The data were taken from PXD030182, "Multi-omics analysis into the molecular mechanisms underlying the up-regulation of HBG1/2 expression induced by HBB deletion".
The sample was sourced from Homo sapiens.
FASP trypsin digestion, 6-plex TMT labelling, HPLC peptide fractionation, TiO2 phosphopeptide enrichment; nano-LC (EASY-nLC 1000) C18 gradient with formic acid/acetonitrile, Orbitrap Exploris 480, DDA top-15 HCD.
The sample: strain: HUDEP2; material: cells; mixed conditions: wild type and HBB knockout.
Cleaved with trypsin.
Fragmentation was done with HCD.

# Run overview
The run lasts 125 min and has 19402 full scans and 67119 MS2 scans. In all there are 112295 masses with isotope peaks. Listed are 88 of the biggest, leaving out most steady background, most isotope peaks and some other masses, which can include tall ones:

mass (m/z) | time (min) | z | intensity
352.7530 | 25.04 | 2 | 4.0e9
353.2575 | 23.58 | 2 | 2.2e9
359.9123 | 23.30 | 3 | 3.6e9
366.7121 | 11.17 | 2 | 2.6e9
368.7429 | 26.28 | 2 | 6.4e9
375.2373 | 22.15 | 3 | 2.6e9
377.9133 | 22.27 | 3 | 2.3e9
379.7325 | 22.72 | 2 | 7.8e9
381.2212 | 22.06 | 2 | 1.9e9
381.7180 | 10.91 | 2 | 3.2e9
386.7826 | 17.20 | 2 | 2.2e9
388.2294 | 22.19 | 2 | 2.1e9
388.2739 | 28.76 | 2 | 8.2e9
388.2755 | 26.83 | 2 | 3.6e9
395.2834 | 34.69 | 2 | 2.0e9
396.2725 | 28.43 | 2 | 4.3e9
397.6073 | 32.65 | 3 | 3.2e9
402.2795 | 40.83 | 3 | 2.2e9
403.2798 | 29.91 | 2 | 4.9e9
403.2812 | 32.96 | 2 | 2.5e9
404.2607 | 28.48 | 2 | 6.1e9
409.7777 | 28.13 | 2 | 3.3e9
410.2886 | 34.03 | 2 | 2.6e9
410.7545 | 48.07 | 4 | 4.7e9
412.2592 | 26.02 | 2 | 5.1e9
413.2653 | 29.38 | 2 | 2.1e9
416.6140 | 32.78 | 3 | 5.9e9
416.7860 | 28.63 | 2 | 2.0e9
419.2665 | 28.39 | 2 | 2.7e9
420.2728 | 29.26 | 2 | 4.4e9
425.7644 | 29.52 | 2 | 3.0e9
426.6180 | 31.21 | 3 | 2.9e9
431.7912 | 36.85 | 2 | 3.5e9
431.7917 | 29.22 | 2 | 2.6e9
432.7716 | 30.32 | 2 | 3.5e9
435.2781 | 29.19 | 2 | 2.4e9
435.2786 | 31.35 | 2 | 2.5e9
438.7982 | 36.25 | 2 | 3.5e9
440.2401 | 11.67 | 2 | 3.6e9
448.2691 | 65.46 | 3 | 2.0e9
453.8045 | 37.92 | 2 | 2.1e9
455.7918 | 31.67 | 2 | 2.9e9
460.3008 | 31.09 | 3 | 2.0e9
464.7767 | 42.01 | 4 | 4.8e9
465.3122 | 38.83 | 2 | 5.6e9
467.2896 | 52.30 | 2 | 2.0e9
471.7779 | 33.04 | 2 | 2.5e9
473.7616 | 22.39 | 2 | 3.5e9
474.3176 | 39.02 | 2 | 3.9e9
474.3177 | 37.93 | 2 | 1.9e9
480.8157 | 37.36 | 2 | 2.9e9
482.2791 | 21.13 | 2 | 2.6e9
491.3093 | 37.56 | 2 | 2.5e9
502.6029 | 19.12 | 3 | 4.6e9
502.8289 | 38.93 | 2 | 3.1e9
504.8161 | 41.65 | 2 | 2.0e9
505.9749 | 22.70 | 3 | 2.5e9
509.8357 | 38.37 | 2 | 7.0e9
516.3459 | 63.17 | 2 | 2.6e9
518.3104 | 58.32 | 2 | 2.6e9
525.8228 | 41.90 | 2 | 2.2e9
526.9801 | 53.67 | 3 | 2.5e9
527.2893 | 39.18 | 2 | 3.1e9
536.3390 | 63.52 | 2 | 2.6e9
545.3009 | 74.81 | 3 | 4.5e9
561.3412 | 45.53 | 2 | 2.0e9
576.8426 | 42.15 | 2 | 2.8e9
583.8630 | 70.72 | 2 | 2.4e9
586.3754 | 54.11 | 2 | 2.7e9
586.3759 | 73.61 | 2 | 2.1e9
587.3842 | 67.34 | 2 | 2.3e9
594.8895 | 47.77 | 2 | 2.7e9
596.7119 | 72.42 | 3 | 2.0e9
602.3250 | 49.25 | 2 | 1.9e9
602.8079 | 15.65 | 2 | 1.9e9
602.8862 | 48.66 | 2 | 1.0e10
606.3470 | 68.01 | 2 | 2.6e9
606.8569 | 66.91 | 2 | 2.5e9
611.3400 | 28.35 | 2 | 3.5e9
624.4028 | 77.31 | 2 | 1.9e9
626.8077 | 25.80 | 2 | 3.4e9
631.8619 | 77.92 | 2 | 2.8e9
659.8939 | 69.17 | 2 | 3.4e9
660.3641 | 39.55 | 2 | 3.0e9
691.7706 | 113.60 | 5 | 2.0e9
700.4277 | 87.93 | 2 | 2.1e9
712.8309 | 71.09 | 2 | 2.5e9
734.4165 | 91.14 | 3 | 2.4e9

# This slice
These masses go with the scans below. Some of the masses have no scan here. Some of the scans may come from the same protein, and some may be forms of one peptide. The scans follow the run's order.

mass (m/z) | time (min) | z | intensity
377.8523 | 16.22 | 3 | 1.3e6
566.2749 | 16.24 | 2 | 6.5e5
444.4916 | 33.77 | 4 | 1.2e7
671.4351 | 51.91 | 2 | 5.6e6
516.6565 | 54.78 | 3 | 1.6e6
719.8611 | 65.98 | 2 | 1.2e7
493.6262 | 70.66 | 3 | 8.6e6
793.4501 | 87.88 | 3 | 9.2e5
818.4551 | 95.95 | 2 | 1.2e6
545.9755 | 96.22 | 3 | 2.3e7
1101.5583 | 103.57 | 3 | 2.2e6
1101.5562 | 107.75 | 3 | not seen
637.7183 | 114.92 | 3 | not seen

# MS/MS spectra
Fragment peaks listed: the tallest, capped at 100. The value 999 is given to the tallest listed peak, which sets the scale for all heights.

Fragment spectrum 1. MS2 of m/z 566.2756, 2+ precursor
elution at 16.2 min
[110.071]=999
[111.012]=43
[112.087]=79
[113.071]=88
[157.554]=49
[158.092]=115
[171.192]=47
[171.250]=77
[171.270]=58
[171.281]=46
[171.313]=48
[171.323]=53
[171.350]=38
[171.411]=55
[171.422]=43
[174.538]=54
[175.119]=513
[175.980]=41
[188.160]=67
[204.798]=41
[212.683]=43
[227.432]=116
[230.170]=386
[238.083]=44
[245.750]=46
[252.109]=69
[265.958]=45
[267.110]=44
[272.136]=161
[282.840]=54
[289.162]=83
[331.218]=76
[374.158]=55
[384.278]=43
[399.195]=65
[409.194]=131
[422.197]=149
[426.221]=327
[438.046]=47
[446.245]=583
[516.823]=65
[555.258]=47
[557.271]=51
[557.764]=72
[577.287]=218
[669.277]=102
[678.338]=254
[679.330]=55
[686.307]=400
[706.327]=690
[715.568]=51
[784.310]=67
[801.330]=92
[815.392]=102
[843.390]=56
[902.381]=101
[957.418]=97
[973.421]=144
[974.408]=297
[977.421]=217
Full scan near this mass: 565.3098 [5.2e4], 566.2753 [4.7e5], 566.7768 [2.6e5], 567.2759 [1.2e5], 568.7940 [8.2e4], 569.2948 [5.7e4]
First choice: [+229.1629]-TDMEHNR
Estimated probability: 99%
Protein: Fatty acid synthase (FASN, P49327)
Interpreted peaks: y1 at 175.119, y2 at 289.162, y3 at 426.221, y4 at 555.258, y5 at 686.307, y6 at 801.330, b1 at 331.218, b2 at 446.245, b3 at 577.287, b4 at 706.327, b5 at 843.390, b5++ at 422.197, y1-NH3 at 158.092, y2-NH3 at 272.136, y3-NH3 at 409.194, y5-NH3 at 669.277, y6-NH3 at 784.310, a4 at 678.338, a5 at 815.392, p-H2O++ at 557.271, p-NH3++ at 557.764, internal HN at 252.109, internal EH at 267.110, immonium H at 110.071, immonium R-NH3 at 112.087, cleaved tag at 230.170

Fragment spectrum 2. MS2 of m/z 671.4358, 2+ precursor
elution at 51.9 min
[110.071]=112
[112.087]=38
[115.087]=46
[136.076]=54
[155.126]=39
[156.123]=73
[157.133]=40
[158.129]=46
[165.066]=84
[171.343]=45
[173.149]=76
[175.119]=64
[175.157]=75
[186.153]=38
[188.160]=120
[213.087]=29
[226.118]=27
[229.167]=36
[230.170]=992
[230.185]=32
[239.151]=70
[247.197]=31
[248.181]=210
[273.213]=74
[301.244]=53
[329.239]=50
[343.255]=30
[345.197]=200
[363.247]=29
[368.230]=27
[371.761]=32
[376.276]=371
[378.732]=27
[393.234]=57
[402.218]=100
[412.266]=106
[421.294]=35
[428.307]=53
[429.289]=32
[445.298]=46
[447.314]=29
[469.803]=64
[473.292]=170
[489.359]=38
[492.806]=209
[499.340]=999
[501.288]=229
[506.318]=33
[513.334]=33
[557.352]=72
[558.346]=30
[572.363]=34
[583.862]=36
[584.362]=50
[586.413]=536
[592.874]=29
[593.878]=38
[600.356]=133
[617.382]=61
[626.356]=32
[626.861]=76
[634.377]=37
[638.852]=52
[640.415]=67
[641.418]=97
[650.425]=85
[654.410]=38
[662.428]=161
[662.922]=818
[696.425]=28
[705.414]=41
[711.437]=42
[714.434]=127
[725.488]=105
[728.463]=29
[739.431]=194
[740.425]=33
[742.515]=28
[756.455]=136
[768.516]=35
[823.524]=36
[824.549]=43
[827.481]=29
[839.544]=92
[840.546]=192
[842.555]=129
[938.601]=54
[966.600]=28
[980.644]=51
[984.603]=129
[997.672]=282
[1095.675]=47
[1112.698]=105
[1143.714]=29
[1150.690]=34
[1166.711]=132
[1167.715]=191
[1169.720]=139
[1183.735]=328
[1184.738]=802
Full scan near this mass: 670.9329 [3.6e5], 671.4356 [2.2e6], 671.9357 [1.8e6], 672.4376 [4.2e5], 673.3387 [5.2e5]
First choice: [+229.1629]-DGVVRPLK[+229.1629]
Estimated probability: 99%
Protein: Fatty acid synthase (FASN, P49327)
Interpreted peaks: y1 at 376.276, y2 at 489.359, y3 at 586.413, y4 at 742.515, y4++ at 371.761, y5++ at 421.294, y7 at 997.672, y7++ at 499.340, b1 at 345.197, b2 at 402.218, b3 at 501.288, b4 at 600.356, b5 at 756.455, b5++ at 378.732, b7 at 966.600, y4-NH3 at 725.488, y4-NH3++ at 363.247, y5-NH3 at 824.549, y7-NH3 at 980.644, b5-NH3 at 739.431, a3 at 473.292, a4 at 572.363, a5 at 728.463, a7 at 938.601, p-H2O++ at 662.428, p-NH3++ at 662.922, internal GVVR at 412.266, immonium R-NH3 at 112.087, cleaved tag at 230.170

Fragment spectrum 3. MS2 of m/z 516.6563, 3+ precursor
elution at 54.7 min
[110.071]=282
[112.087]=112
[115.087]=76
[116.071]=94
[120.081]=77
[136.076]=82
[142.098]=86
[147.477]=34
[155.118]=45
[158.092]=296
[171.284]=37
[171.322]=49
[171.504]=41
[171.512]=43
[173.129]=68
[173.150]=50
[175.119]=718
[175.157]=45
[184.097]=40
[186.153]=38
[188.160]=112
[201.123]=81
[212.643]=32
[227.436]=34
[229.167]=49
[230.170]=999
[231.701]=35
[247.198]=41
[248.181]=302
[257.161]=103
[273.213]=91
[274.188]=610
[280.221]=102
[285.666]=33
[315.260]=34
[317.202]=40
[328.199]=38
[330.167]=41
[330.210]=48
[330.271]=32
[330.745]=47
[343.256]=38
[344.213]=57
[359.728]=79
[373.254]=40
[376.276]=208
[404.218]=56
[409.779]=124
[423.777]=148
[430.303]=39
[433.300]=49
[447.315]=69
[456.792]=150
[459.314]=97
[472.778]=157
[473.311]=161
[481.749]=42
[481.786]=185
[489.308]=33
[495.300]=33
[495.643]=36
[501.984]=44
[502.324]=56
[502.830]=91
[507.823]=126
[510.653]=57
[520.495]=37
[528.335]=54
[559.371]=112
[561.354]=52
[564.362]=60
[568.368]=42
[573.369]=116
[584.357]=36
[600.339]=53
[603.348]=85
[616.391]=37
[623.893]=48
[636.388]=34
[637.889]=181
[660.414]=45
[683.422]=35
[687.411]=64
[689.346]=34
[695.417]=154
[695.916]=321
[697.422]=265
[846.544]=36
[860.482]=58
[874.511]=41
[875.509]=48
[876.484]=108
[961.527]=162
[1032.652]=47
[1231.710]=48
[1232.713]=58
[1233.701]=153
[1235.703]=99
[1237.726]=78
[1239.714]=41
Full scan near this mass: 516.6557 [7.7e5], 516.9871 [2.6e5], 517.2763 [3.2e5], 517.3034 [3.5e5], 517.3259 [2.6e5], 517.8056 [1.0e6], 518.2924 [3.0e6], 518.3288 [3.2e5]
First choice: [+229.1629]-K[+229.1629]TGTVSLEVR
Estimated probability: 99%
Protein: Fatty acid synthase (FASN, P49327)
Interpreted peaks: y1 at 175.119, y2 at 274.188, y5 at 603.348, y8 at 860.482, y9 at 961.527, b3++ at 373.254, b4 at 846.544, b4++ at 423.777, b5++ at 473.311, b6 at 1032.652, b7++ at 573.369, b8++ at 637.889, y1-NH3 at 158.092, y2-NH3 at 257.161, b6-H2O++ at 507.823, b7-H2O++ at 564.362, p-H2O+++ at 510.653, internal SLE at 330.167, immonium R-NH3 at 112.087, cleaved tag at 230.170

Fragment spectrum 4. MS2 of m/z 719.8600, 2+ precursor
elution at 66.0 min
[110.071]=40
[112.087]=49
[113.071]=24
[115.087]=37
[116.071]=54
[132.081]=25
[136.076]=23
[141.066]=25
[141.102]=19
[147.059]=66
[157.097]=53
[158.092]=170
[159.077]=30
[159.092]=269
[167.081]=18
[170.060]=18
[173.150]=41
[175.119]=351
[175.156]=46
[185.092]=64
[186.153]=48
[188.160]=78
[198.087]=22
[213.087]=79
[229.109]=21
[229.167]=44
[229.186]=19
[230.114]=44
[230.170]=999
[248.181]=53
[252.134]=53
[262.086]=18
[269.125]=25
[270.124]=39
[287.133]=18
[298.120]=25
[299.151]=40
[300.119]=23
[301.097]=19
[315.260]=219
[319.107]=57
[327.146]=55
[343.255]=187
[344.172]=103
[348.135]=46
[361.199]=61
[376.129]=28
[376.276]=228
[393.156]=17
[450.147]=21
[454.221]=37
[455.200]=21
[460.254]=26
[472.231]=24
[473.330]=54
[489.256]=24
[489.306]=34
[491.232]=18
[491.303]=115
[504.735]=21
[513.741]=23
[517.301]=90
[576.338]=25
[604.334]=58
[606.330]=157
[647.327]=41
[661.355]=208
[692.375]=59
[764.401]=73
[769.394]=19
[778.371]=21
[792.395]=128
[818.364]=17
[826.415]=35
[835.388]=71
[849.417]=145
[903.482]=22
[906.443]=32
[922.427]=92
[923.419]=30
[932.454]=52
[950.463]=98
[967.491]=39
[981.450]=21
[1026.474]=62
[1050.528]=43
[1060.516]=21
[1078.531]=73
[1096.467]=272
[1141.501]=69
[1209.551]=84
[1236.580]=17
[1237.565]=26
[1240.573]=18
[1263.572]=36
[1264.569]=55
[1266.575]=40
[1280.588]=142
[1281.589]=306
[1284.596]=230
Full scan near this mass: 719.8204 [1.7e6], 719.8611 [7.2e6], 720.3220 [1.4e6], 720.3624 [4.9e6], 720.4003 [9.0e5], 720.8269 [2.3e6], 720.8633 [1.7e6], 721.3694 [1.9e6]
First choice: [+229.1629]-IC[+71.0371]SGMGTQWR
Estimated probability: 90%
Protein: Fatty acid synthase (FASN, P49327)
Interpreted peaks: y1 at 175.119, y2 at 361.199, y3 at 489.256, y5 at 647.327, y6 at 778.371, y7 at 835.388, y8 at 922.427, y9 at 1096.467, b1 at 343.255, b2 at 517.301, b3 at 604.334, b4 at 661.355, b5 at 792.395, b6 at 849.417, b7 at 950.463, b8 at 1078.531, y1-NH3 at 158.092, y2-NH3 at 344.172, y3-NH3 at 472.231, y7-NH3 at 818.364, b7-H2O at 932.454, b8-H2O at 1060.516, a1 at 315.260, a2 at 489.306, a3 at 576.338, a5 at 764.401, a8 at 1050.528, internal GTQ-H2O at 269.125, internal GTQ at 287.133, internal C[+71.0371]SG-H2O at 301.097, internal C[+71.0371]SG at 319.107, internal C[+71.0371]SGM at 450.147, immonium R-NH3 at 112.087, immonium W at 159.092, cleaved tag at 230.170

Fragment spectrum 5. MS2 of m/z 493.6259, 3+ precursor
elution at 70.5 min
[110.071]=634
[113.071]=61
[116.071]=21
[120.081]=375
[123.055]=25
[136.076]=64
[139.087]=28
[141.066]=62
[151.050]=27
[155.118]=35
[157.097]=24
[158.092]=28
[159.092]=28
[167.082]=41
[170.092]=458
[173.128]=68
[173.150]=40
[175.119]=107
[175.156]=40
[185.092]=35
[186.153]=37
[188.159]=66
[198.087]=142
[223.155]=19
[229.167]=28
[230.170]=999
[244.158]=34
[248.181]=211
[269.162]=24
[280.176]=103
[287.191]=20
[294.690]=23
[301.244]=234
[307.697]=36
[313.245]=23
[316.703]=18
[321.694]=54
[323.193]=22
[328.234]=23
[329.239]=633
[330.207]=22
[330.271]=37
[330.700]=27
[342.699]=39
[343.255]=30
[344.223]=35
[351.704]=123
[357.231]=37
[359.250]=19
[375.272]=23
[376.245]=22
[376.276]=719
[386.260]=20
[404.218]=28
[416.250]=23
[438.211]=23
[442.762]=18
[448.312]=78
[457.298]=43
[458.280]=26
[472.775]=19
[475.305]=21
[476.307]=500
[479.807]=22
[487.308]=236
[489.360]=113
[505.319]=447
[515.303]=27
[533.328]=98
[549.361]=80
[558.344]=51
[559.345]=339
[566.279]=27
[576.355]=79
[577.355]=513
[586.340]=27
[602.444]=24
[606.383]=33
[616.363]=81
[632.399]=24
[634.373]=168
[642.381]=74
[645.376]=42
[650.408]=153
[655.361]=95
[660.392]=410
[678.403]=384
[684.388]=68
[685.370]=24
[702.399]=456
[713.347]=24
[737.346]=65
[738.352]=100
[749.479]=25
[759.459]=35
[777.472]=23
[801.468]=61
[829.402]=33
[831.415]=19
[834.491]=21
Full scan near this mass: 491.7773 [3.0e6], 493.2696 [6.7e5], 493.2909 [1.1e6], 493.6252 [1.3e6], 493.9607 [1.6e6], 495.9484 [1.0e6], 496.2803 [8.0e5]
First choice: none found

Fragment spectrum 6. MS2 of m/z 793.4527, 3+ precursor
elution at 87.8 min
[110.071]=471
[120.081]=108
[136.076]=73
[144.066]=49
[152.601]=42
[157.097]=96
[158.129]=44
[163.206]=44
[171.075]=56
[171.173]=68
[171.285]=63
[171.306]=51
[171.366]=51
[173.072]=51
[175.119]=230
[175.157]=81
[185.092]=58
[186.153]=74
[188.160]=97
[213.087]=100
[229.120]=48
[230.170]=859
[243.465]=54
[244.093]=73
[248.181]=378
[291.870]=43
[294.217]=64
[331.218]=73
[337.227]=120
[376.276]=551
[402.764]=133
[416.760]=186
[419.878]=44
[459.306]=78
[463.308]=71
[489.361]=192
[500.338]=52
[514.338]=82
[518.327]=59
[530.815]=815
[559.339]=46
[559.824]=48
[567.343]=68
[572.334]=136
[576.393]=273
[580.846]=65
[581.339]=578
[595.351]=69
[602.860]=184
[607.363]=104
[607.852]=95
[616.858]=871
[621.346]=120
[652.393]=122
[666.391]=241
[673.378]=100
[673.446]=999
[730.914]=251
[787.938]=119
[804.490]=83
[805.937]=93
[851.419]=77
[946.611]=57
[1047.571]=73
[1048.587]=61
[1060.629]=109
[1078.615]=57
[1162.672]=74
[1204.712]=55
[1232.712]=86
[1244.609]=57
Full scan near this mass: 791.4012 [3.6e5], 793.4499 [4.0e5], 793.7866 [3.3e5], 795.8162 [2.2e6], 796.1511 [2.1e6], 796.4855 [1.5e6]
First choice: [+229.1629]-K[+229.1629]AC[+71.0371]LDTAVENMPSLK[+229.1629]
Estimated probability: 90%
Protein: Fatty acid synthase (FASN, P49327)
Interpreted peaks: y1 at 376.276, y2 at 489.361, y3 at 576.393, y4 at 673.446, y4++ at 337.227, y5 at 804.490, y7 at 1047.571, b1++ at 294.217, b3++ at 416.760, b5 at 1060.629, b5++ at 530.815, b6++ at 581.339, b7 at 1232.712, b7++ at 616.858, b8++ at 666.391, b9++ at 730.914, b10++ at 787.938, b6-H2O++ at 572.334, b7-H2O++ at 607.852, a7 at 1204.712, internal PS-CO at 157.097, internal PS at 185.092, internal LD at 229.120, internal EN at 244.093, cleaved tag at 230.170

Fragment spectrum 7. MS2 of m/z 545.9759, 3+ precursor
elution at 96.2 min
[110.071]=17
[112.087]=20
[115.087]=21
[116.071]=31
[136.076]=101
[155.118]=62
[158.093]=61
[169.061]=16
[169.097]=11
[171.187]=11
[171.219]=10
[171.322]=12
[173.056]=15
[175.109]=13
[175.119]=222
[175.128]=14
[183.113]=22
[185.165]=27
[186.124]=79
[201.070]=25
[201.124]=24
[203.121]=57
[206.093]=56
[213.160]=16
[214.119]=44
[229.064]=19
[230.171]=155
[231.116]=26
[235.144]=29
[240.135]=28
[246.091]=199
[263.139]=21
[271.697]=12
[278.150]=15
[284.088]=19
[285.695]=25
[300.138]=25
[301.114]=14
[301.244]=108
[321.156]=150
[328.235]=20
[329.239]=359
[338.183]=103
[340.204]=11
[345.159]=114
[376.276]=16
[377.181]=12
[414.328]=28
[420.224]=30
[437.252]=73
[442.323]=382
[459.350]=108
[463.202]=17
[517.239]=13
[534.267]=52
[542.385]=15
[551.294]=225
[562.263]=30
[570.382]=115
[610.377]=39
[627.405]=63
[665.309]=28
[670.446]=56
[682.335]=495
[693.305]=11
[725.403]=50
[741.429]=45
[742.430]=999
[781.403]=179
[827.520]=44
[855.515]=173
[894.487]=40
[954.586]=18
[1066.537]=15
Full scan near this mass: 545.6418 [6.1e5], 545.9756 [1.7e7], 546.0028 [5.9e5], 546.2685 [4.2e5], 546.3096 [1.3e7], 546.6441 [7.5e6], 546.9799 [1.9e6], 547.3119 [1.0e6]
First choice: [+229.1629]-VLQGDLVMNVYR
Estimated probability: 99%
Protein: Fatty acid synthase (FASN, P49327)
Interpreted peaks: y1 at 175.119, y2 at 338.183, y3 at 437.252, y4 at 551.294, y5 at 682.335, y6 at 781.403, y7 at 894.487, y9 at 1066.537, b1 at 329.239, b2 at 442.323, b3 at 570.382, b4 at 627.405, b5 at 742.430, b6 at 855.515, b7 at 954.586, y1-NH3 at 158.093, y2-NH3 at 321.156, y3-NH3 at 420.224, y4-NH3 at 534.267, y5-NH3 at 665.309, b4-NH3 at 610.377, b5-NH3 at 725.403, a1 at 301.244, a2 at 414.328, a3 at 542.385, a6 at 827.520, internal GD at 173.056, internal LV-CO at 185.165, internal NV-CO at 186.124, internal VM-CO at 203.121, internal LV at 213.160, internal NV at 214.119, internal VM at 231.116, internal VY-CO at 235.144, internal MN at 246.091, internal VY at 263.139, internal QGD at 301.114, internal VMN at 345.159, internal NVY at 377.181, immonium R-NH3 at 112.087, immonium Y at 136.076, cleaved tag at 230.171

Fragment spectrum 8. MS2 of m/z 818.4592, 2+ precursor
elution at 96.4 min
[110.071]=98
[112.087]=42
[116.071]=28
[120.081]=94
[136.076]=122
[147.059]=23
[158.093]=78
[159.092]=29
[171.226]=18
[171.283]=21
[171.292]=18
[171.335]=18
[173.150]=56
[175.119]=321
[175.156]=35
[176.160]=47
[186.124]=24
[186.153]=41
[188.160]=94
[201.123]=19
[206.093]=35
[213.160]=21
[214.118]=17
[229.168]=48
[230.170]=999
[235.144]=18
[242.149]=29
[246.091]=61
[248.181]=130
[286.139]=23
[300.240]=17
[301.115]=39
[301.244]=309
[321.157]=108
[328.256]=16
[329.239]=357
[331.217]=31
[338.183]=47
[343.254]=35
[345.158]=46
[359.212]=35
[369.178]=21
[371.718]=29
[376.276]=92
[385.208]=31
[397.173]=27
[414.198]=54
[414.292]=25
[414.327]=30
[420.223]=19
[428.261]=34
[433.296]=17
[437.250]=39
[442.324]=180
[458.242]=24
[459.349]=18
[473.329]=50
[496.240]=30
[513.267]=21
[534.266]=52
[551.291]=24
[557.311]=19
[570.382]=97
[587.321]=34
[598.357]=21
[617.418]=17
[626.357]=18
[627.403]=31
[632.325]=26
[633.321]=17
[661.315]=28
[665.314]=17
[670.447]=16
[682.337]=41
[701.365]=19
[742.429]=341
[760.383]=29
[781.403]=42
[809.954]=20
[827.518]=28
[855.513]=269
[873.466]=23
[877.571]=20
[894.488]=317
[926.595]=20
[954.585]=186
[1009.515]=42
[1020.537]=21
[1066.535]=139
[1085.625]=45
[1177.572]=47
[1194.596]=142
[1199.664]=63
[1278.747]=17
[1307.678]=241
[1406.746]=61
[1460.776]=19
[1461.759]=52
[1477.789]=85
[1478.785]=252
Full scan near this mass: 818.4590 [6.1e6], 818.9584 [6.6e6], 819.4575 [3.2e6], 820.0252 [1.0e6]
Same neutral mass as scan 7, in a different charge state and at about the same time. Shared peaks include scan 7's y1, y2, y3, y4, y5, y6, y7 and y9.
First choice: [+229.1629]-VLQGDLVMNVYR
Estimated probability: 99%
Protein: Fatty acid synthase (FASN, P49327)
Interpreted peaks: y1 at 175.119, y2 at 338.183, y3 at 437.250, y4 at 551.291, y5 at 682.337, y6 at 781.403, y7 at 894.488, y8 at 1009.515, y9 at 1066.535, y10 at 1194.596, y11 at 1307.678, b1 at 329.239, b2 at 442.324, b3 at 570.382, b4 at 627.403, b5 at 742.429, b6 at 855.513, b7 at 954.585, b8 at 1085.625, b9 at 1199.664, y1-NH3 at 158.093, y2-NH3 at 321.157, y3-NH3 at 420.223, y4-NH3 at 534.266, y5-NH3 at 665.314, y10-NH3 at 1177.572, a1 at 301.244, a2 at 414.327, a6 at 827.518, internal NV-CO at 186.124, internal LV at 213.160, internal NV at 214.118, internal LQ at 242.149, internal MN at 246.091, internal GDL at 286.139, internal QGD at 301.115, internal VMN at 345.158, internal GDLV at 385.208, internal LQGD at 414.198, internal LVMN at 458.242, immonium R-NH3 at 112.087, immonium Y at 136.076, cleaved tag at 230.170

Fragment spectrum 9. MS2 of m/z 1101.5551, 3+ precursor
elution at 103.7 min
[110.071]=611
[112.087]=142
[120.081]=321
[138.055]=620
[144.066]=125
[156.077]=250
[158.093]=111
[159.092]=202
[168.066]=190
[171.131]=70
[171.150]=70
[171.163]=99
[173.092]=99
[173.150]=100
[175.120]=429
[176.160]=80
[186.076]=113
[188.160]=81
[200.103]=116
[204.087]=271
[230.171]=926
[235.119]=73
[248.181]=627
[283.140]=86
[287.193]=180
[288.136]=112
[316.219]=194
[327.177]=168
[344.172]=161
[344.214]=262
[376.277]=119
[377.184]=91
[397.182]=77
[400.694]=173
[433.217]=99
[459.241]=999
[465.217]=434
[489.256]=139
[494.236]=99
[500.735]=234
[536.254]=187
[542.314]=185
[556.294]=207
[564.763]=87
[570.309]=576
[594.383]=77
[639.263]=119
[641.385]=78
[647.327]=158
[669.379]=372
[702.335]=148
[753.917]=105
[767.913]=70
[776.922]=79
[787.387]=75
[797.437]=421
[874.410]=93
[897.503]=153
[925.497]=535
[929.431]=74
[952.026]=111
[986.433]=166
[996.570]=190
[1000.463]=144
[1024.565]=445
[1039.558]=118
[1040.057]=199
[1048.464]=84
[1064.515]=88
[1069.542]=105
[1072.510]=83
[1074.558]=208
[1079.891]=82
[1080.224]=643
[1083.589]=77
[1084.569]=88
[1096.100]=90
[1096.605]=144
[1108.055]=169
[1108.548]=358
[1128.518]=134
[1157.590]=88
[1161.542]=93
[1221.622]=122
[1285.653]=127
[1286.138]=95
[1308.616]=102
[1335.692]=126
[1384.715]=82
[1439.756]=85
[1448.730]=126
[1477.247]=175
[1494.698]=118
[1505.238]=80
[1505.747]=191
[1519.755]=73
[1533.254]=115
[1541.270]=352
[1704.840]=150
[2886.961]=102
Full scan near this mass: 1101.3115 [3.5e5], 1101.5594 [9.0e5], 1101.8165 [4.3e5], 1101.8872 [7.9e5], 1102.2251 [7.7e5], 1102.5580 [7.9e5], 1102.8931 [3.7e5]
Relative to scan 4, the neutral mass is about 1863.94 Da heavier. Shared peaks include scan 4's y1, y3 and y5.
First choice: [+229.1629]-GGPEVQQVPAGERPLWFIC[+71.0371]SGM[+15.9949]GTQWR
Estimated probability: 90%
Protein: Fatty acid synthase (FASN, P49327)
Interpreted peaks: y1 at 175.120, y3 at 489.256, y5 at 647.327, b1 at 287.193, b2 at 344.214, b4 at 570.309, b5 at 669.379, b6 at 797.437, b7 at 925.497, b8 at 1024.565, b13++ at 767.913, b17++ at 1039.558, b18++ at 1096.100, y1-NH3 at 158.093, y2-NH3 at 344.172, y7-CH4SO at 787.387, y9-CH4SO at 1048.464, y10-CH4SO at 1161.542, y11-CH4SO at 1308.616, y12-CH4SO at 1494.698, y14-CH4SO at 1704.840, a2 at 316.219, a4 at 542.314, a5 at 641.385, a7 at 897.503, a8 at 996.570, p-CH4SO+++ at 1080.224, immonium R-NH3 at 112.087, immonium F at 120.081, immonium W at 159.092, cleaved tag at 230.171, b17++ iso1 at 1040.057, b18++ iso1 at 1096.605

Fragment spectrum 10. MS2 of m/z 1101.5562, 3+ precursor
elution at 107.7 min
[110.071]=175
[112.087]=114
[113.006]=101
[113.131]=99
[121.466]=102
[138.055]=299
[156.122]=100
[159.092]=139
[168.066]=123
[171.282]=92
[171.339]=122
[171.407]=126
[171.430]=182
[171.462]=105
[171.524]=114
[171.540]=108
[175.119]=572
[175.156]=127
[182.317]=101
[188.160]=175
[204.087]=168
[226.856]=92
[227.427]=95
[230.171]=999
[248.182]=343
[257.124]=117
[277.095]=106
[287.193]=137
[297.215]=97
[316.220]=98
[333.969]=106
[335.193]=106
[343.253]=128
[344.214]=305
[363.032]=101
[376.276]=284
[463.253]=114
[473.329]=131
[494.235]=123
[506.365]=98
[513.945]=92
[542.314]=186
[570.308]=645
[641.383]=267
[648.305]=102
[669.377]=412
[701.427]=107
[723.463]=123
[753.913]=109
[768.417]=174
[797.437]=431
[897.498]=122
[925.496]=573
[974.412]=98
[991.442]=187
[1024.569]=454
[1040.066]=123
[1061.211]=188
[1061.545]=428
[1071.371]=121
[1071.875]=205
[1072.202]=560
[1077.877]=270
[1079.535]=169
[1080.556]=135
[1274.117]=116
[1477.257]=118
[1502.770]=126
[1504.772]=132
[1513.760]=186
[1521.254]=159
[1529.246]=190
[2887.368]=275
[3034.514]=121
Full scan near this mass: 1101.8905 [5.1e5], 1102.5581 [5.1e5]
The same precursor as scan 9, but 4 min later. Shared peaks include that scan's b1, b2, b4, b5, b6, b7, b8 and y1.
First choice: [+229.1629]-GGPEVQQVPAGERPLWFIC[+71.0371]SGM[+15.9949]GTQWR
Estimated probability: 90%
Protein: Fatty acid synthase (FASN, P49327)
Interpreted peaks: y1 at 175.119, b1 at 287.193, b2 at 344.214, b4 at 570.308, b5 at 669.377, b6 at 797.437, b7 at 925.496, b8 at 1024.569, a2 at 316.220, a4 at 542.314, a5 at 641.383, a7 at 897.498, immonium R-NH3 at 112.087, immonium W at 159.092, cleaved tag at 230.171

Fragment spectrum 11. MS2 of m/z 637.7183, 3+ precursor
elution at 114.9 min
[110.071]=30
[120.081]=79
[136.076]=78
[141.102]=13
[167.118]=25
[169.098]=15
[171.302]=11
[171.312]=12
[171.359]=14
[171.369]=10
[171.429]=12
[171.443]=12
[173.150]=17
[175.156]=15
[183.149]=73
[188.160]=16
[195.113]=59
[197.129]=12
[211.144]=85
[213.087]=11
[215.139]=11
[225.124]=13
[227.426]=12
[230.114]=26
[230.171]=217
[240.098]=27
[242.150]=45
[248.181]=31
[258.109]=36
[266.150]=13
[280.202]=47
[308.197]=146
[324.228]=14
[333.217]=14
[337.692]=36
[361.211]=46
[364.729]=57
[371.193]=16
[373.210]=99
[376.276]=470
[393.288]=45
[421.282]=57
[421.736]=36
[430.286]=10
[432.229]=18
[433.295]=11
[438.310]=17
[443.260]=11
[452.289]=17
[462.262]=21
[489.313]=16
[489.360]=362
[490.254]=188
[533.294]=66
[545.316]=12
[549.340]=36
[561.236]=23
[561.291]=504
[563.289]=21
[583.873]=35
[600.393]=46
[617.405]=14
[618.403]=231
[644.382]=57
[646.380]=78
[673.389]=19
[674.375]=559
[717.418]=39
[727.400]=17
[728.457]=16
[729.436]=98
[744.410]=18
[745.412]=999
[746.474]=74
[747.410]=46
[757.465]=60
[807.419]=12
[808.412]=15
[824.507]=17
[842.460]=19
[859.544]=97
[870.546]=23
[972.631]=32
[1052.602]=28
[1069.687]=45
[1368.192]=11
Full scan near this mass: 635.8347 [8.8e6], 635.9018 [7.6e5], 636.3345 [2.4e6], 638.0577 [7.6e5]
First choice: [+229.1629]-MEAIAPPLLQELK[+229.1629]
Estimated probability: 99%
Protein: Fatty acid synthase (FASN, P49327)
Interpreted peaks: y1 at 376.276, y2 at 489.360, y3 at 618.403, y5 at 859.544, y6 at 972.631, y7 at 1069.687, y8++ at 583.873, b1 at 361.211, b2 at 490.254, b3 at 561.291, b4 at 674.375, b5 at 745.412, b6 at 842.460, b8 at 1052.602, y3-H2O at 600.393, y4-H2O at 728.457, y4-NH3 at 729.436, y4-H2O++ at 364.729, b5-H2O at 727.400, a1 at 333.217, a2 at 462.262, a3 at 533.294, a4 at 646.380, a5 at 717.418, internal AP-CO at 141.102, internal PP-CO at 167.118, internal AP at 169.098, internal PL-CO at 183.149, internal PP at 195.113, internal PL at 211.144, internal QE-CO at 230.114, internal QE-H2O at 240.098, internal LQ at 242.150, internal QE at 258.109, internal APP at 266.150, internal PPL at 308.197, internal PLL at 324.228, internal LQE at 371.193, internal PPLL at 421.282, internal PLLQ at 452.289, internal PPLLQ at 549.340, cleaved tag at 230.171

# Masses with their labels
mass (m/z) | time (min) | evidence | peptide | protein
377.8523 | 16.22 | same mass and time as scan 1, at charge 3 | [+229.1629]-TDMEHNR | FASN
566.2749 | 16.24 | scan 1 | [+229.1629]-TDMEHNR | FASN
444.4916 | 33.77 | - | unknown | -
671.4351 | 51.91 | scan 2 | [+229.1629]-DGVVRPLK[+229.1629] | FASN
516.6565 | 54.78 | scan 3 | [+229.1629]-K[+229.1629]TGTVSLEVR | FASN
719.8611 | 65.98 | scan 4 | [+229.1629]-IC[+71.0371]SGMGTQWR | FASN
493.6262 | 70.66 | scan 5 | unknown | -
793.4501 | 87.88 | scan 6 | [+229.1629]-K[+229.1629]AC[+71.0371]LDTAVENMPSLK[+229.1629] | FASN
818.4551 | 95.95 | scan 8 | [+229.1629]-VLQGDLVMNVYR | FASN
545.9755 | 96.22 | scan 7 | [+229.1629]-VLQGDLVMNVYR | FASN
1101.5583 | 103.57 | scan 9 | [+229.1629]-GGPEVQQVPAGERPLWFIC[+71.0371]SGM[+15.9949]GTQWR | FASN
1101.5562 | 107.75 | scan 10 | [+229.1629]-GGPEVQQVPAGERPLWFIC[+71.0371]SGM[+15.9949]GTQWR | FASN
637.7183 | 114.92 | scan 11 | [+229.1629]-MEAIAPPLLQELK[+229.1629] | FASN

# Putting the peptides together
- Scans 1, 2, 3, 4, 6, 7, 8, 9, 10 and 11: 8 peptides of Fatty acid synthase (FASN, P49327). These scans cover residues 478-504, 687-699, 927-936, 1225-1239, 1496-1507, 1820-1827 and 2376-2382 of its 2511 residues.